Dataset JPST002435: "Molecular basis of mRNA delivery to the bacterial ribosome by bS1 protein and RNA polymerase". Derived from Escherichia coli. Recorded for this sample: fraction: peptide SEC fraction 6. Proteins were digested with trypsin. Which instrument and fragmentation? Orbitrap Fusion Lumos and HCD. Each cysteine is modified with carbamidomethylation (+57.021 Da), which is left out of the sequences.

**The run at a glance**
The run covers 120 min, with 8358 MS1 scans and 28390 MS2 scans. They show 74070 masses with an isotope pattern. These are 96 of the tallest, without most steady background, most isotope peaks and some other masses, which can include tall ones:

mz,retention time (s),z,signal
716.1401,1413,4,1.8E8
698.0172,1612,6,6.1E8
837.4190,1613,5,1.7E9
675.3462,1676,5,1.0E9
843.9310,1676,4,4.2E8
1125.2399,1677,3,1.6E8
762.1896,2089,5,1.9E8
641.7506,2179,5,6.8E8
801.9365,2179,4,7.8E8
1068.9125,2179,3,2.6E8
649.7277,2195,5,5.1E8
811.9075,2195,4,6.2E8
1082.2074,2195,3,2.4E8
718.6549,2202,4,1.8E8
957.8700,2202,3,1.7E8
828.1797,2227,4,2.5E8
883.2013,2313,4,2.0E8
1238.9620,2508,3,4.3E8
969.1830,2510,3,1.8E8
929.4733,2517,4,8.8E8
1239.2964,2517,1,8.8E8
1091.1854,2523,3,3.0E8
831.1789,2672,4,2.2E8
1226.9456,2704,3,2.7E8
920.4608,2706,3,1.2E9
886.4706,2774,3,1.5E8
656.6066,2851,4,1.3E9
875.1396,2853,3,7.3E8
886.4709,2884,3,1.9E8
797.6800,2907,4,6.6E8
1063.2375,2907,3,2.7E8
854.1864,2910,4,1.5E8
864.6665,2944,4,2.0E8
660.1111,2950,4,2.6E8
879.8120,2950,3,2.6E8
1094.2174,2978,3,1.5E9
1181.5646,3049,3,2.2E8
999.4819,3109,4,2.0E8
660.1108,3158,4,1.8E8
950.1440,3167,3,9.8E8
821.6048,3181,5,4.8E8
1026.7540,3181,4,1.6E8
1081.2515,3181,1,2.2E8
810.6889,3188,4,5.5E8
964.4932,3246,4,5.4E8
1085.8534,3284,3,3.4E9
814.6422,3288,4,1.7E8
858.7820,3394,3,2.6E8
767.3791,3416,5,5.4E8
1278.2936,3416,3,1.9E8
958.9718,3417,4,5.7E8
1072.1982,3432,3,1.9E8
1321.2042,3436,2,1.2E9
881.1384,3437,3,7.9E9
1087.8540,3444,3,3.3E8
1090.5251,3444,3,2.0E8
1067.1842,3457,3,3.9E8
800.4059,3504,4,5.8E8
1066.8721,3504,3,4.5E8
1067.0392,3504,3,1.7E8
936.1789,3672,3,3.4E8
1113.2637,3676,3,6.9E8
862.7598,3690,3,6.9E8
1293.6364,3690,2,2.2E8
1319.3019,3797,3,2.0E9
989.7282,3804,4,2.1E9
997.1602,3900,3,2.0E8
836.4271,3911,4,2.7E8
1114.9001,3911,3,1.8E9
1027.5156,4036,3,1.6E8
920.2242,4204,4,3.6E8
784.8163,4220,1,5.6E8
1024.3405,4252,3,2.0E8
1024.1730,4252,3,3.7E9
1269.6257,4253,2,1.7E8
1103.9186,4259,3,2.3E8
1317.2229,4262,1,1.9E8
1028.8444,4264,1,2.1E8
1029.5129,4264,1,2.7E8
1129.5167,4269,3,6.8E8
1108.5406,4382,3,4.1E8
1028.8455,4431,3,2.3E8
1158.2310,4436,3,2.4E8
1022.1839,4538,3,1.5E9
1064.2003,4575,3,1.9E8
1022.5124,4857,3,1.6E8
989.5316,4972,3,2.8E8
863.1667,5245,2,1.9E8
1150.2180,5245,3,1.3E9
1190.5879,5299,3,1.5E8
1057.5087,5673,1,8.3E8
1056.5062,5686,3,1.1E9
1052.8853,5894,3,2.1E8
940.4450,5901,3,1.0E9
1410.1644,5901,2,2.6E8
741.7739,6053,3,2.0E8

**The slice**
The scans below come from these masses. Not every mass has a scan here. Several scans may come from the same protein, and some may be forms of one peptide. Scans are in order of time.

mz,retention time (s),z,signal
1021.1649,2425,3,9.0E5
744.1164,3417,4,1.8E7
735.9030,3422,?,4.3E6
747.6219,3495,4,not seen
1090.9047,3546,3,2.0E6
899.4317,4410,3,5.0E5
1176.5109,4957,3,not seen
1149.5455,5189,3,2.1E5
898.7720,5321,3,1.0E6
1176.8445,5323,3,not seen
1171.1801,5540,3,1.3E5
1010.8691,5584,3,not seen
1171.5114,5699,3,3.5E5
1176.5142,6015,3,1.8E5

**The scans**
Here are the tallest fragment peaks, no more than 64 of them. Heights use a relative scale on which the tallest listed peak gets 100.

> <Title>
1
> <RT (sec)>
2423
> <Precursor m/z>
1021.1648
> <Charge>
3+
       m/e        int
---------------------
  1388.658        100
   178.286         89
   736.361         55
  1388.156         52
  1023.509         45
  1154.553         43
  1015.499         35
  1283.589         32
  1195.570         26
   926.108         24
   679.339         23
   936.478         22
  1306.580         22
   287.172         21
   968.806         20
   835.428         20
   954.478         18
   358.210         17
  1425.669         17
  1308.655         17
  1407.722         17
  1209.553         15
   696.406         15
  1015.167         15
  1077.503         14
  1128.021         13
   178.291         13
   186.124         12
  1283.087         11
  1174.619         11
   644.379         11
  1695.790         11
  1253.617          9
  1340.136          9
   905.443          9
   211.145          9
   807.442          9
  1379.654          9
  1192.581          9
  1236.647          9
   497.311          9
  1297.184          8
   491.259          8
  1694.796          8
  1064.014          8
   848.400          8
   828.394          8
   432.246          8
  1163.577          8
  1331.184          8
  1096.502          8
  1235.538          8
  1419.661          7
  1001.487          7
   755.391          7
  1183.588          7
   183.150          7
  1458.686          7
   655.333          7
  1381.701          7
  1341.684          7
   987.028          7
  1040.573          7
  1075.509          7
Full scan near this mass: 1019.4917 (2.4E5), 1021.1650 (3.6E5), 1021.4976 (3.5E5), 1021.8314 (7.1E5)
Peptide candidates:
* DKGYLM[Oxidation]SGDLVIVTQGDVMSTVGSTNTTR (90%)
From: Pyruvate kinase II (pykA, P21599)
Ions assigned:
* 491.259 = y4
* 679.339 = y6
* 736.361 = y7
* 835.428 = y8
* 936.478 = y9
* 954.478 = b18^2
* 1015.167 = precursor-H2O^3
* 1015.499 = precursor-NH3^3
* 1023.509 = y10
* 1096.502 = b10
* 1154.553 = y11
* 1163.577 = b22^2
* 1195.570 = b11
* 1253.617 = y12
* 1308.655 = b12
* 1407.722 = b13
* 1425.669 = y14

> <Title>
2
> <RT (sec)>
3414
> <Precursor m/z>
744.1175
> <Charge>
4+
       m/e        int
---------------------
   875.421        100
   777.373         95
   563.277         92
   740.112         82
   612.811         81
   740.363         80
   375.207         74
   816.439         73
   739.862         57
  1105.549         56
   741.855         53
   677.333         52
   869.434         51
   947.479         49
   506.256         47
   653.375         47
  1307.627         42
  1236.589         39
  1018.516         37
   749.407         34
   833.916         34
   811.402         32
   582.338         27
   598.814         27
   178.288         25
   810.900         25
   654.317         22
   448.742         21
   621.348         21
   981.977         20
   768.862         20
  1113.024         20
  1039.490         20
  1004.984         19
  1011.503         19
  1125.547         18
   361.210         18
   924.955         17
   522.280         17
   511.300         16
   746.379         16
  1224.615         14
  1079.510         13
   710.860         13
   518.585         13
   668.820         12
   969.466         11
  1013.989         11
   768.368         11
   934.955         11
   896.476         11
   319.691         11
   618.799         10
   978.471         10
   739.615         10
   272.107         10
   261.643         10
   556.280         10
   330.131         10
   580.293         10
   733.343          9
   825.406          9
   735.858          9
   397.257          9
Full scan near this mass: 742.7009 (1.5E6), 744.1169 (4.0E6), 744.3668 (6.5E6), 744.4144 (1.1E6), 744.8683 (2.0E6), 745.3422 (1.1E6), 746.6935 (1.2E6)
Peptide candidates:
* HRLDVQFDNVEEAIAMSAMYAANHLK (99%)
From: Pyruvate kinase II (pykA, P21599)
Ions assigned:
* 261.643 = b4^2
* 330.131 = int(EEA)
* 375.207 = b6^2
* 397.257 = y3
* 448.742 = b7^2
* 506.256 = b8^2
* 511.300 = y4
* 518.585 = b13^3
* 522.280 = b4
* 556.280 = b14^3
* 563.277 = b9^2
* 582.338 = y5
* 612.811 = b10^2
* 618.799 = y11^2
* 621.348 = b5
* 653.375 = y6
* 654.317 = y12^2
* 668.820 = b11-NH3^2
* 677.333 = b11^2
* 710.860 = y13^2
* 733.343 = b12-NH3^2
* 739.615 = precursor-H2O^4
* 739.862 = precursor-NH3^4
* 740.112 = precursor-NH3^4 isotope
* 740.363 = precursor-NH3^4 2nd isotope
* 741.855 = b12^2
* 746.379 = y14^2
* 749.407 = b6
* 768.368 = b13-H2O^2
* 768.862 = b13-NH3^2
* 777.373 = b13^2
* 810.900 = y15^2
* 811.402 = y15^2 isotope
* 816.439 = y7
* 825.406 = b14-NH3^2
* 833.916 = b14^2
* 869.434 = b15^2
* 875.421 = y16^2
* 896.476 = b7
* 924.955 = y17^2
* 934.955 = b16^2
* 947.479 = y8
* 969.466 = b17-H2O^2
* 978.471 = b17^2
* 981.977 = y18^2
* 1004.984 = b18-H2O^2
* 1011.503 = b8
* 1013.989 = b18^2
* 1018.516 = y9
* 1039.490 = y19^2
* 1079.510 = b19^2
* 1105.549 = y10
* 1113.024 = y20^2
* 1125.547 = b9
* 1224.615 = b10
* 1236.589 = y11
* 1307.627 = y12

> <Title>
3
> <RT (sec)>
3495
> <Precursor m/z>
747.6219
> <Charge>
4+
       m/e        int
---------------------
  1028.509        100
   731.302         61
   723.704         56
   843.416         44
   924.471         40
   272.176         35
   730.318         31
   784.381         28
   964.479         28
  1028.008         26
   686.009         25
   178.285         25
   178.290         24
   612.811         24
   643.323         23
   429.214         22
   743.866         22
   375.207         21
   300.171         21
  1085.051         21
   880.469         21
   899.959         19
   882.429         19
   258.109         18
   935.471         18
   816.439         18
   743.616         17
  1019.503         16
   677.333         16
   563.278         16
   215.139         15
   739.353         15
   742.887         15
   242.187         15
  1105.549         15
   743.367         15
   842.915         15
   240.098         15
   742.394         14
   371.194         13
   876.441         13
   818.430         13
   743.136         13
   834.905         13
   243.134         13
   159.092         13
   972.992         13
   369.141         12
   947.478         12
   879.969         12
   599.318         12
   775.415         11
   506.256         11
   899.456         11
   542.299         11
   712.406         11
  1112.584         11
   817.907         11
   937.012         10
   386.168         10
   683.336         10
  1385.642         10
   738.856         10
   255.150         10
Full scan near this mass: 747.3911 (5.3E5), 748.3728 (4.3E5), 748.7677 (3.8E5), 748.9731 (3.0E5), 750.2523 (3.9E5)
Peptide candidates:
* HRLDVQFDNVEE[Methyl]AIAMSAMYAANHLK (40%)
From: Pyruvate kinase II (pykA, P21599), if the peptide is right
Ions assigned:
* 242.187 = y2-H2O
* 375.207 = b6^2
* 506.256 = b8^2
* 563.278 = b9^2
* 612.811 = b10^2
* 677.333 = b11^2
* 743.367 = precursor-NH3^4
* 743.616 = precursor-NH3^4 isotope
* 743.866 = precursor-NH3^4 2nd isotope
* 784.381 = b13^2
* 816.439 = y7
* 817.907 = y15^2
* 876.441 = b15^2
* 882.429 = y16^2
* 947.478 = y8
* 1105.549 = y10

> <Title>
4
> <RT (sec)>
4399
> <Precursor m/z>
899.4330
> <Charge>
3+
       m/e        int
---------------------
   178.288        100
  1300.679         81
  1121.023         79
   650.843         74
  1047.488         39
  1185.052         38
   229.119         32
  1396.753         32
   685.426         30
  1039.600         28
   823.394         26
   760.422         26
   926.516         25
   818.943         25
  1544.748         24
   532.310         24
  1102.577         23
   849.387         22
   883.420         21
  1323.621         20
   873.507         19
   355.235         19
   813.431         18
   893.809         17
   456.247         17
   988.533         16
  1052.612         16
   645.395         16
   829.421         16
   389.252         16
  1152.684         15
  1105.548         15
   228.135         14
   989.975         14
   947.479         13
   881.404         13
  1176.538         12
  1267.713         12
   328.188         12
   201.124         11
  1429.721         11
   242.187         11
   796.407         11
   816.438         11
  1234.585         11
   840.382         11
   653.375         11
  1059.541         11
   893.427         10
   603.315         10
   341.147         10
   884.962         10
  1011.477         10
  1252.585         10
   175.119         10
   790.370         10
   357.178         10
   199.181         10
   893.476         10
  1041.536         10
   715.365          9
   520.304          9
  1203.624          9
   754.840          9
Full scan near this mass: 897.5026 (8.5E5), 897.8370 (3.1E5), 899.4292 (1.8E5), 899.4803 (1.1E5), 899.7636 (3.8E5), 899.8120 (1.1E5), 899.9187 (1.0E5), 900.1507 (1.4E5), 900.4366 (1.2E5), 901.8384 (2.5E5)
Compared with scan 2, the neutral mass is about 277.16 Da lighter. Shared peaks include scan 2's y6, y7, y8 and y10.
Peptide candidates:
* LDVQFDNVEEAIAM[Oxidation]SAMYAANHLK (99%)
From: Pyruvate kinase II (pykA, P21599)
Ions assigned:
* 201.124 = a2
* 229.119 = b2
* 242.187 = y2-H2O
* 328.188 = b3
* 456.247 = b4
* 603.315 = b5
* 653.375 = y6
* 790.370 = y21^3
* 816.438 = y7
* 823.394 = y22^3
* 883.420 = y16^2
* 893.427 = precursor-H2O^3
* 947.479 = y8
* 989.975 = y18^2
* 1047.488 = y19^2
* 1105.548 = y10
* 1121.023 = y20^2
* 1176.538 = y21-NH3^2
* 1185.052 = y21^2
* 1234.585 = y22^2
* 1252.585 = y11
* 1323.621 = y12

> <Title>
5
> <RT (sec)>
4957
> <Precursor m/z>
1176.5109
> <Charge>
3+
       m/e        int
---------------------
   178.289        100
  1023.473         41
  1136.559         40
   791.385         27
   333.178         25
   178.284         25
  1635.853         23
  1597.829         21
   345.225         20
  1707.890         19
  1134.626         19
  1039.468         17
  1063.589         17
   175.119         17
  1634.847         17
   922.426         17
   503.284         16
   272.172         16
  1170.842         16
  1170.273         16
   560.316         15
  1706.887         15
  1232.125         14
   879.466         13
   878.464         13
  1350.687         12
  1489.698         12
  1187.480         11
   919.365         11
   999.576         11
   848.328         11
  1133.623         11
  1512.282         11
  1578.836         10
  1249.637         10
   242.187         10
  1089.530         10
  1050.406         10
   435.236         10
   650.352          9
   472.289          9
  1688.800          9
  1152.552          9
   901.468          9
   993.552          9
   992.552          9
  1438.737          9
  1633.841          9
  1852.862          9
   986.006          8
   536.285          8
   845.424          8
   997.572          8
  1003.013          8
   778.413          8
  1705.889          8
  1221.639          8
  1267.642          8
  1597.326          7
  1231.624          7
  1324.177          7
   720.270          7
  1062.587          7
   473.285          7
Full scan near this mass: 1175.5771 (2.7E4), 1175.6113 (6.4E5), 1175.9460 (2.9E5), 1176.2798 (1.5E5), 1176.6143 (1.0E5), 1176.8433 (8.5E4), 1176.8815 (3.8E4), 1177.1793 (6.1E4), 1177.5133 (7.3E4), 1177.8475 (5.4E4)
Peptide candidates:
* GSMEEWQAMGVMNYEM[Oxidation]ESATLLTMCASQGLR (50%)
* GSMEEWQAMGVM[Oxidation]NYEMESATLLTMCASQGLR (35%)
From: Uridine phosphorylase (udp, P12758)
Ions assigned for the first candidate:
* 175.119 = y1
* 345.225 = y3
* 473.285 = y4
* 560.316 = y5
* 720.270 = b6
* 791.385 = y7
* 848.328 = b7
* 919.365 = b8
* 922.426 = y8
* 1023.473 = y9
* 1050.406 = b9
* 1136.559 = y10
* 1170.842 = precursor-NH3^3
* 1231.624 = y11-H2O
* 1249.637 = y11
* 1350.687 = y12

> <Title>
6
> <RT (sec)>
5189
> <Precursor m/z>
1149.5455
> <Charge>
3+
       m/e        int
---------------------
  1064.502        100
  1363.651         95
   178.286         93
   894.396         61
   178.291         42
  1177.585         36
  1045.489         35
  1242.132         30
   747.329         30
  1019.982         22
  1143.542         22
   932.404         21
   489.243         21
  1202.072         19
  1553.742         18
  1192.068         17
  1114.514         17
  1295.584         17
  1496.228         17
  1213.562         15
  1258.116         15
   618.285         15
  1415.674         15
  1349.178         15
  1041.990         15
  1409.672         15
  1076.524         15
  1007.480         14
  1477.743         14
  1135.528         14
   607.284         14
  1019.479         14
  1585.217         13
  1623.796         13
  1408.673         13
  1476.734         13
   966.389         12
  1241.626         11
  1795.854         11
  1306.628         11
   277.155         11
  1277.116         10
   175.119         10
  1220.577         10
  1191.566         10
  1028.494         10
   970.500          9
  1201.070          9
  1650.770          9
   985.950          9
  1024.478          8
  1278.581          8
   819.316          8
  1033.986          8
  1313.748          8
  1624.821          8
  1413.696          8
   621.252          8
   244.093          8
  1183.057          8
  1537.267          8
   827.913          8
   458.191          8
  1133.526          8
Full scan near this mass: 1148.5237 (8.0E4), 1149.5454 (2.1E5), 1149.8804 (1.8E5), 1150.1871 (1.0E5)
Peptide candidates:
* DEEGKEMILSYLNQGDFIGELGLFEEGQER selected as M+1 (90%)
From: cAMP-activated global transcriptional regulator CRP (crp, P0ACK0)
Ions assigned:
* 175.119 = y1
* 277.155 = int(YL)
* 458.191 = b8-NH3^2
* 489.243 = y4
* 618.285 = y5
* 747.329 = y6
* 819.316 = b7
* 894.396 = y7
* 932.404 = b8
* 1007.480 = y8
* 1019.479 = y18^2
* 1019.982 = y18^2 isotope
* 1041.990 = b18^2
* 1045.489 = b9
* 1064.502 = y9
* 1114.514 = b10-H2O
* 1143.542 = precursor-NH3^3
* 1177.585 = y10
* 1183.057 = b21-NH3^2
* 1191.566 = b21^2
* 1192.068 = y21-H2O^2
* 1201.070 = y21^2
* 1295.584 = b11
* 1306.628 = y11
* 1363.651 = y12
* 1408.673 = b12
* 1409.672 = b12 isotope
* 1476.734 = y13
* 1477.743 = y13 isotope
* 1623.796 = y14
* 1650.770 = b14
* 1795.854 = y16

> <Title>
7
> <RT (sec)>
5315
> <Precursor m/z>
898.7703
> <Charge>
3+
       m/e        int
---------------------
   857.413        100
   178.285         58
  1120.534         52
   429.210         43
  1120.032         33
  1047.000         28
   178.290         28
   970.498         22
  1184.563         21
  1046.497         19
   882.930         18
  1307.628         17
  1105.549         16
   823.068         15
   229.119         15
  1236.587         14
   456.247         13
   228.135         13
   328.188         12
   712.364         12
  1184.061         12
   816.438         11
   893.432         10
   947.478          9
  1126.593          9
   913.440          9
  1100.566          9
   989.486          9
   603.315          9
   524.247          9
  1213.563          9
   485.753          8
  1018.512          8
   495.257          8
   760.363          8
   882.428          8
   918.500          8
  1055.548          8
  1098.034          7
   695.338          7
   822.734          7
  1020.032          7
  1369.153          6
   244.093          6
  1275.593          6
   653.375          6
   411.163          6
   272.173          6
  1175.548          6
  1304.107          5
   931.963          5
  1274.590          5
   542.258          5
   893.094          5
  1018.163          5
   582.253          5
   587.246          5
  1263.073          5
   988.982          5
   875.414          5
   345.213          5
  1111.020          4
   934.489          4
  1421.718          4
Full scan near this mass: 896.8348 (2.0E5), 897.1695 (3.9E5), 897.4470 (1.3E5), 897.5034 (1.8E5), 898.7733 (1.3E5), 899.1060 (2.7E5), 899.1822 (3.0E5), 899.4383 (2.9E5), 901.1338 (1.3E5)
Peptide candidates:
* LDVQFDNVE[Methyl]EAIAMSAMYAANHLK (45%)
* LDVQFDNVEE[Methyl]AIAMSAMYAANHLK (45%)
From: Pyruvate kinase II (pykA, P21599)
Ions assigned for the first candidate:
* 229.119 = b2
* 328.188 = b3
* 456.247 = b4
* 603.315 = b5
* 653.375 = y6
* 816.438 = y7
* 822.734 = y22^3
* 823.068 = y22^3 isotope
* 882.428 = y16^2
* 893.094 = precursor-NH3^3
* 893.432 = precursor-NH3^3 isotope
* 913.440 = b8-H2O
* 931.963 = y17^2
* 947.478 = y8
* 988.982 = y18^2
* 989.486 = y18^2 isotope
* 1018.512 = y9
* 1046.497 = y19^2
* 1047.000 = y19^2 isotope
* 1105.549 = y10
* 1111.020 = y20-H2O^2
* 1120.032 = y20^2
* 1120.534 = y20^2 isotope
* 1175.548 = y21-NH3^2
* 1184.061 = y21^2
* 1184.563 = y21^2 isotope
* 1236.587 = y11
* 1274.590 = b11
* 1275.593 = b11 isotope
* 1307.628 = y12

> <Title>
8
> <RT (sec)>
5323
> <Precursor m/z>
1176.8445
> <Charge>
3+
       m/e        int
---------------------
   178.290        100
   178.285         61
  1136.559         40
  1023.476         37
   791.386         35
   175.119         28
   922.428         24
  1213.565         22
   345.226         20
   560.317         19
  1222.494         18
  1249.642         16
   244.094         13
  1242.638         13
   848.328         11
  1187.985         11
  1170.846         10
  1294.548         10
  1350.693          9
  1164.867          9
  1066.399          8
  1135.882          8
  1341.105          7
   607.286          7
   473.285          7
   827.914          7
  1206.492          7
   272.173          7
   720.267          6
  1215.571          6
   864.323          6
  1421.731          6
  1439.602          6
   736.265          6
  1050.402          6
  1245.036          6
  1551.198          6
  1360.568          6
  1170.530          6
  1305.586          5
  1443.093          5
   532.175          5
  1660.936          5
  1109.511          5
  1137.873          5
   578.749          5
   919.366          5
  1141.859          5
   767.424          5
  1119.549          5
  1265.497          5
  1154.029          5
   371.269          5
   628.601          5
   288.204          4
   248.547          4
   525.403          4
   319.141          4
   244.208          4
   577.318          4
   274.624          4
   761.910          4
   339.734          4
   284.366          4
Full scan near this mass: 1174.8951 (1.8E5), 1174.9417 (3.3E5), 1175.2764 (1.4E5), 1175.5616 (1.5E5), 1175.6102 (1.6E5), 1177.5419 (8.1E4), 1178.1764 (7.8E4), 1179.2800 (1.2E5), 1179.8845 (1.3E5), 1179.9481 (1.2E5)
Peptide candidates:
* GSMEEWQAM[Oxidation]GVMNYEMESATLLTMCASQGLR selected as M+1 (40%)
* GSMEEWQAM[Oxidation]GVMN[Deamidated]YEMESATLLTMCASQGLR (35%)
From: Uridine phosphorylase (udp, P12758), if the peptide is right
Ions assigned for the first candidate:
* 175.119 = y1
* 288.204 = y2
* 345.226 = y3
* 473.285 = y4
* 560.317 = y5
* 720.267 = b6
* 791.386 = y7
* 848.328 = b7
* 919.366 = b8
* 922.428 = y8
* 1023.476 = y9
* 1066.399 = b9
* 1136.559 = y10
* 1170.846 = precursor-NH3^3
* 1222.494 = b11
* 1249.642 = y11
* 1350.693 = y12
* 1421.731 = y13

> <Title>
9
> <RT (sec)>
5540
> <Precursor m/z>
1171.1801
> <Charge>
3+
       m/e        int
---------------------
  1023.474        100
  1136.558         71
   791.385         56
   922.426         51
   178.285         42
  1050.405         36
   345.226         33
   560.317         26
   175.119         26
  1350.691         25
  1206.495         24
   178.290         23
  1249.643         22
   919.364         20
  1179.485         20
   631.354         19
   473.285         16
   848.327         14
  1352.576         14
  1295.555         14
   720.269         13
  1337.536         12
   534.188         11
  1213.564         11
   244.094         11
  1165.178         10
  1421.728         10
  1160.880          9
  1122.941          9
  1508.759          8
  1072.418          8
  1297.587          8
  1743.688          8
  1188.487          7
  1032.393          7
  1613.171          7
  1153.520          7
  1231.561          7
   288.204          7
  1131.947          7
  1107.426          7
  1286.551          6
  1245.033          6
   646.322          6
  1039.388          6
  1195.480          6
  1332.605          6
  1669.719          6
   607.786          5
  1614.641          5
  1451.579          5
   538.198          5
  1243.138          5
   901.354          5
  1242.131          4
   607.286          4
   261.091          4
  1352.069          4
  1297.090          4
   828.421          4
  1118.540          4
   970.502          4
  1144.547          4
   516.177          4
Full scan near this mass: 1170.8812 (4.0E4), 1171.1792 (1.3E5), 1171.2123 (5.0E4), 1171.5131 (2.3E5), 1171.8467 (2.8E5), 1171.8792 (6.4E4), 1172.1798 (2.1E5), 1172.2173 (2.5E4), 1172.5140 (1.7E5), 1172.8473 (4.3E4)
Peptide candidates:
* GSMEEWQAMGVMNYEMESATLLTMCASQGLR (99%)
From: Uridine phosphorylase (udp, P12758)
Ions assigned:
* 175.119 = y1
* 261.091 = int(ME)
* 288.204 = y2
* 345.226 = y3
* 473.285 = y4
* 516.177 = b5-H2O
* 534.188 = b5
* 538.198 = int(MNYE)
* 560.317 = y5
* 631.354 = y6
* 720.269 = b6
* 791.385 = y7
* 848.327 = b7
* 901.354 = b8-H2O
* 919.364 = b8
* 922.426 = y8
* 1023.474 = y9
* 1032.393 = b9-H2O
* 1050.405 = b9
* 1107.426 = b10
* 1118.540 = y10-H2O
* 1136.558 = y10
* 1153.520 = y20^2
* 1165.178 = precursor-H2O^3
* 1188.487 = b11-H2O
* 1206.495 = b11
* 1231.561 = y22^2
* 1249.643 = y11
* 1297.090 = y23^2
* 1297.587 = y23^2 isotope
* 1332.605 = y24^2
* 1337.536 = b12
* 1350.691 = y12
* 1421.728 = y13
* 1451.579 = b13
* 1508.759 = y14
* 1614.641 = b14
* 1743.688 = b15

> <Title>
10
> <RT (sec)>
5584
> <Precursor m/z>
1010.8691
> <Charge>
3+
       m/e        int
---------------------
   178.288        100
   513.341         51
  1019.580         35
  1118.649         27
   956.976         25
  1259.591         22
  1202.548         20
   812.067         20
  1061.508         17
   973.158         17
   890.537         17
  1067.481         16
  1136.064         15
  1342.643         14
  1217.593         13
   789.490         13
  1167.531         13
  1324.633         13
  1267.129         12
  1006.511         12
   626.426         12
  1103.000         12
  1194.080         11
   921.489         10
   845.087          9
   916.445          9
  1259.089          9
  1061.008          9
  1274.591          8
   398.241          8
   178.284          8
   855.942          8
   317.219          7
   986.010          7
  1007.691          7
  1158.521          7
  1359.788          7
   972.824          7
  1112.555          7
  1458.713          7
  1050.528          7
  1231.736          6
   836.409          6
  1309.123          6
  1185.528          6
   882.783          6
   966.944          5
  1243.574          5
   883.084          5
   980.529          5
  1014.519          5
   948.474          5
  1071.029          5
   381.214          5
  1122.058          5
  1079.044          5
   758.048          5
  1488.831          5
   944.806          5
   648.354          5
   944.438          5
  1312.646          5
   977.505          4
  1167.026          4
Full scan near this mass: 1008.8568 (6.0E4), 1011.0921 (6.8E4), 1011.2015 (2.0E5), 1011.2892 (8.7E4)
Peptide candidates:
* QVAVSGWQENSGVSLEQLVETYLPVGLK (90%)
From: 1-(5-phosphoribosyl)-5-[(5-phosphoribosylamino)methylideneamino] imidazole-4-carboxamide isomerase (hisA, Q9S5G4)
Ions assigned:
* 317.219 = y3
* 381.214 = b4-NH3
* 398.241 = b4
* 513.341 = y5
* 626.426 = y6
* 789.490 = y7
* 890.537 = y8
* 1019.580 = y9
* 1118.649 = y10
* 1231.736 = y11
* 1243.574 = b12
* 1324.633 = b13-H2O
* 1342.643 = b13
* 1359.788 = y12
* 1488.831 = y13

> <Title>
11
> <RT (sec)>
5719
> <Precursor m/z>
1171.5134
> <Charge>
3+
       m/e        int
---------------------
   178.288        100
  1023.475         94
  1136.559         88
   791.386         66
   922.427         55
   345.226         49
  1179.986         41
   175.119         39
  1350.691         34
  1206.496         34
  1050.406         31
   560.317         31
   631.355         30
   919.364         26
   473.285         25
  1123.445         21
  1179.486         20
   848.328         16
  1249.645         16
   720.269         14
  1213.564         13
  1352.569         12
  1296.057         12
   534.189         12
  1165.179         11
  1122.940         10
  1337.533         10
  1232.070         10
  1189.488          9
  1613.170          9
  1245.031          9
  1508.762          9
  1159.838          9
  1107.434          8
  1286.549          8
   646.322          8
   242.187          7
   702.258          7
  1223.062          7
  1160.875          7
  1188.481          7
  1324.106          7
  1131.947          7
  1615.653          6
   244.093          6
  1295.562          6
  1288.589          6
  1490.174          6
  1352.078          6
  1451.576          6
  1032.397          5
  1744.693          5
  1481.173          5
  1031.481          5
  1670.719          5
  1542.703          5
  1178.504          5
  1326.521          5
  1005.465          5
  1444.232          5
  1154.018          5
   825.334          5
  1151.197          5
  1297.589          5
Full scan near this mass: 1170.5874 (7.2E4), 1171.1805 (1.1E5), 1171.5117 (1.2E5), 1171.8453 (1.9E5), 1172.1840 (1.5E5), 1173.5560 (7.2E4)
Peptide candidates:
* GSMEEWQAMGVMNYEMESATLLTMCASQGLR selected as M+1 (70%)
* GSMEEWQAMGVMN[Deamidated]YEMESATLLTMCASQGLR (10%)
From: Uridine phosphorylase (udp, P12758)
Ions assigned for the first candidate:
* 175.119 = y1
* 345.226 = y3
* 473.285 = y4
* 534.189 = b5
* 560.317 = y5
* 631.355 = y6
* 702.258 = b6-H2O
* 720.269 = b6
* 791.386 = y7
* 848.328 = b7
* 919.364 = b8
* 922.427 = y8
* 1005.465 = y9-H2O
* 1023.475 = y9
* 1032.397 = b9-H2O
* 1050.406 = b9
* 1107.434 = b10
* 1136.559 = y10
* 1165.179 = precursor-H2O^3
* 1178.504 = a11
* 1188.481 = b11-H2O
* 1189.488 = b11-H2O isotope
* 1206.496 = b11
* 1223.062 = y22-NH3^2
* 1249.645 = y11
* 1337.533 = b12
* 1350.691 = y12
* 1451.576 = b13
* 1481.173 = y26-NH3^2
* 1508.762 = y14

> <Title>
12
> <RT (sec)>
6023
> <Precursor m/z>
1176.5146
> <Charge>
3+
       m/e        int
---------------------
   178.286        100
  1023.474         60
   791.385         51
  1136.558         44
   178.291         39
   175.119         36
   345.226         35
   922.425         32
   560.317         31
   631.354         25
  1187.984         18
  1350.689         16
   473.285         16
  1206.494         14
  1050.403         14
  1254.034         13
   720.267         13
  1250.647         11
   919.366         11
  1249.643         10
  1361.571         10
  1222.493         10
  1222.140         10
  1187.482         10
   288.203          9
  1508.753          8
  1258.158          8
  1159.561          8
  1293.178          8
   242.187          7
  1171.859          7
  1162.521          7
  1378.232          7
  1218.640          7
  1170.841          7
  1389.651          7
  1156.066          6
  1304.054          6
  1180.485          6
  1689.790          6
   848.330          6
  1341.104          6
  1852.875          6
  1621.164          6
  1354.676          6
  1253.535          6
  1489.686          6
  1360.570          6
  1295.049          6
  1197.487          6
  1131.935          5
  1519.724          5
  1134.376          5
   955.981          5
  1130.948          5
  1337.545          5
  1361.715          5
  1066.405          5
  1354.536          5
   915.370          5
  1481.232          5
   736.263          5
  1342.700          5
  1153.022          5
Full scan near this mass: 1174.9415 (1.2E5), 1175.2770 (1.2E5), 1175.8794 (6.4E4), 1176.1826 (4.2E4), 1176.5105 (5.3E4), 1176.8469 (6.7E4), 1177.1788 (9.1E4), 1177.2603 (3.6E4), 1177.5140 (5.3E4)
Against scan 9, the neutral mass is about 16.00 Da heavier. Shared peaks include scan 9's y6, y7, y8, y9, y10, y11, y12 and y14.
Peptide candidates:
* GSMEEWQAMGVMNYEM[Oxidation]ESATLLTMCASQGLR (80%)
* GSMEEWQAMGVM[Oxidation]NYEMESATLLTMCASQGLR (15%)
From: Uridine phosphorylase (udp, P12758)
Ions assigned for the first candidate:
* 175.119 = y1
* 288.203 = y2
* 345.226 = y3
* 473.285 = y4
* 560.317 = y5
* 631.354 = y6
* 720.267 = b6
* 791.385 = y7
* 848.330 = b7
* 919.366 = b8
* 922.425 = y8
* 1023.474 = y9
* 1050.403 = b9
* 1136.558 = y10
* 1170.841 = precursor-NH3^3
* 1206.494 = b11
* 1249.643 = y11
* 1250.647 = y11 isotope
* 1337.545 = b12
* 1350.689 = y12
* 1508.753 = y14

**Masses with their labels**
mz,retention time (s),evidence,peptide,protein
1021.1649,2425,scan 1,DKGYLM[Oxidation]SGDLVIVTQGDVMSTVGSTNTTR,pykA
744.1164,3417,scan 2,HRLDVQFDNVEEAIAMSAMYAANHLK,pykA
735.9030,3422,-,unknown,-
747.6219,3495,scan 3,HRLDVQFDNVEE[Methyl]AIAMSAMYAANHLK (only a guess),"pykA, if the peptide is right"
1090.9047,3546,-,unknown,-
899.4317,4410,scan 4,LDVQFDNVEEAIAM[Oxidation]SAMYAANHLK,pykA
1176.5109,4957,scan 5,GSMEEWQAMGVMNYEM[Oxidation]ESATLLTMCASQGLR (site uncertain),udp
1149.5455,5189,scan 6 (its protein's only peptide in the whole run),DEEGKEMILSYLNQGDFIGELGLFEEGQER selected as M+1,crp (rests on one peptide)
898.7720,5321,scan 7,LDVQFDNVE[Methyl]EAIAMSAMYAANHLK (site uncertain),pykA
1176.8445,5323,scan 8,GSMEEWQAM[Oxidation]GVMNYEMESATLLTMCASQGLR selected as M+1 (only a guess),"udp, if the peptide is right"
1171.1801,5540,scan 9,GSMEEWQAMGVMNYEMESATLLTMCASQGLR,udp
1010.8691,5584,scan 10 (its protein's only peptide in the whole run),QVAVSGWQENSGVSLEQLVETYLPVGLK,hisA (rests on one peptide)
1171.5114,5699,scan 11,GSMEEWQAMGVMNYEMESATLLTMCASQGLR selected as M+1 (uncertain),udp
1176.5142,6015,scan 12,GSMEEWQAMGVMNYEM[Oxidation]ESATLLTMCASQGLR (site uncertain),udp

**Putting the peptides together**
- Scans 1, 2, 4 and 7: 3 peptides of Pyruvate kinase II (pykA, P21599). These scans cover residues 352-377 and 447-475 of its 480 residues. Scan 3 may belong here too.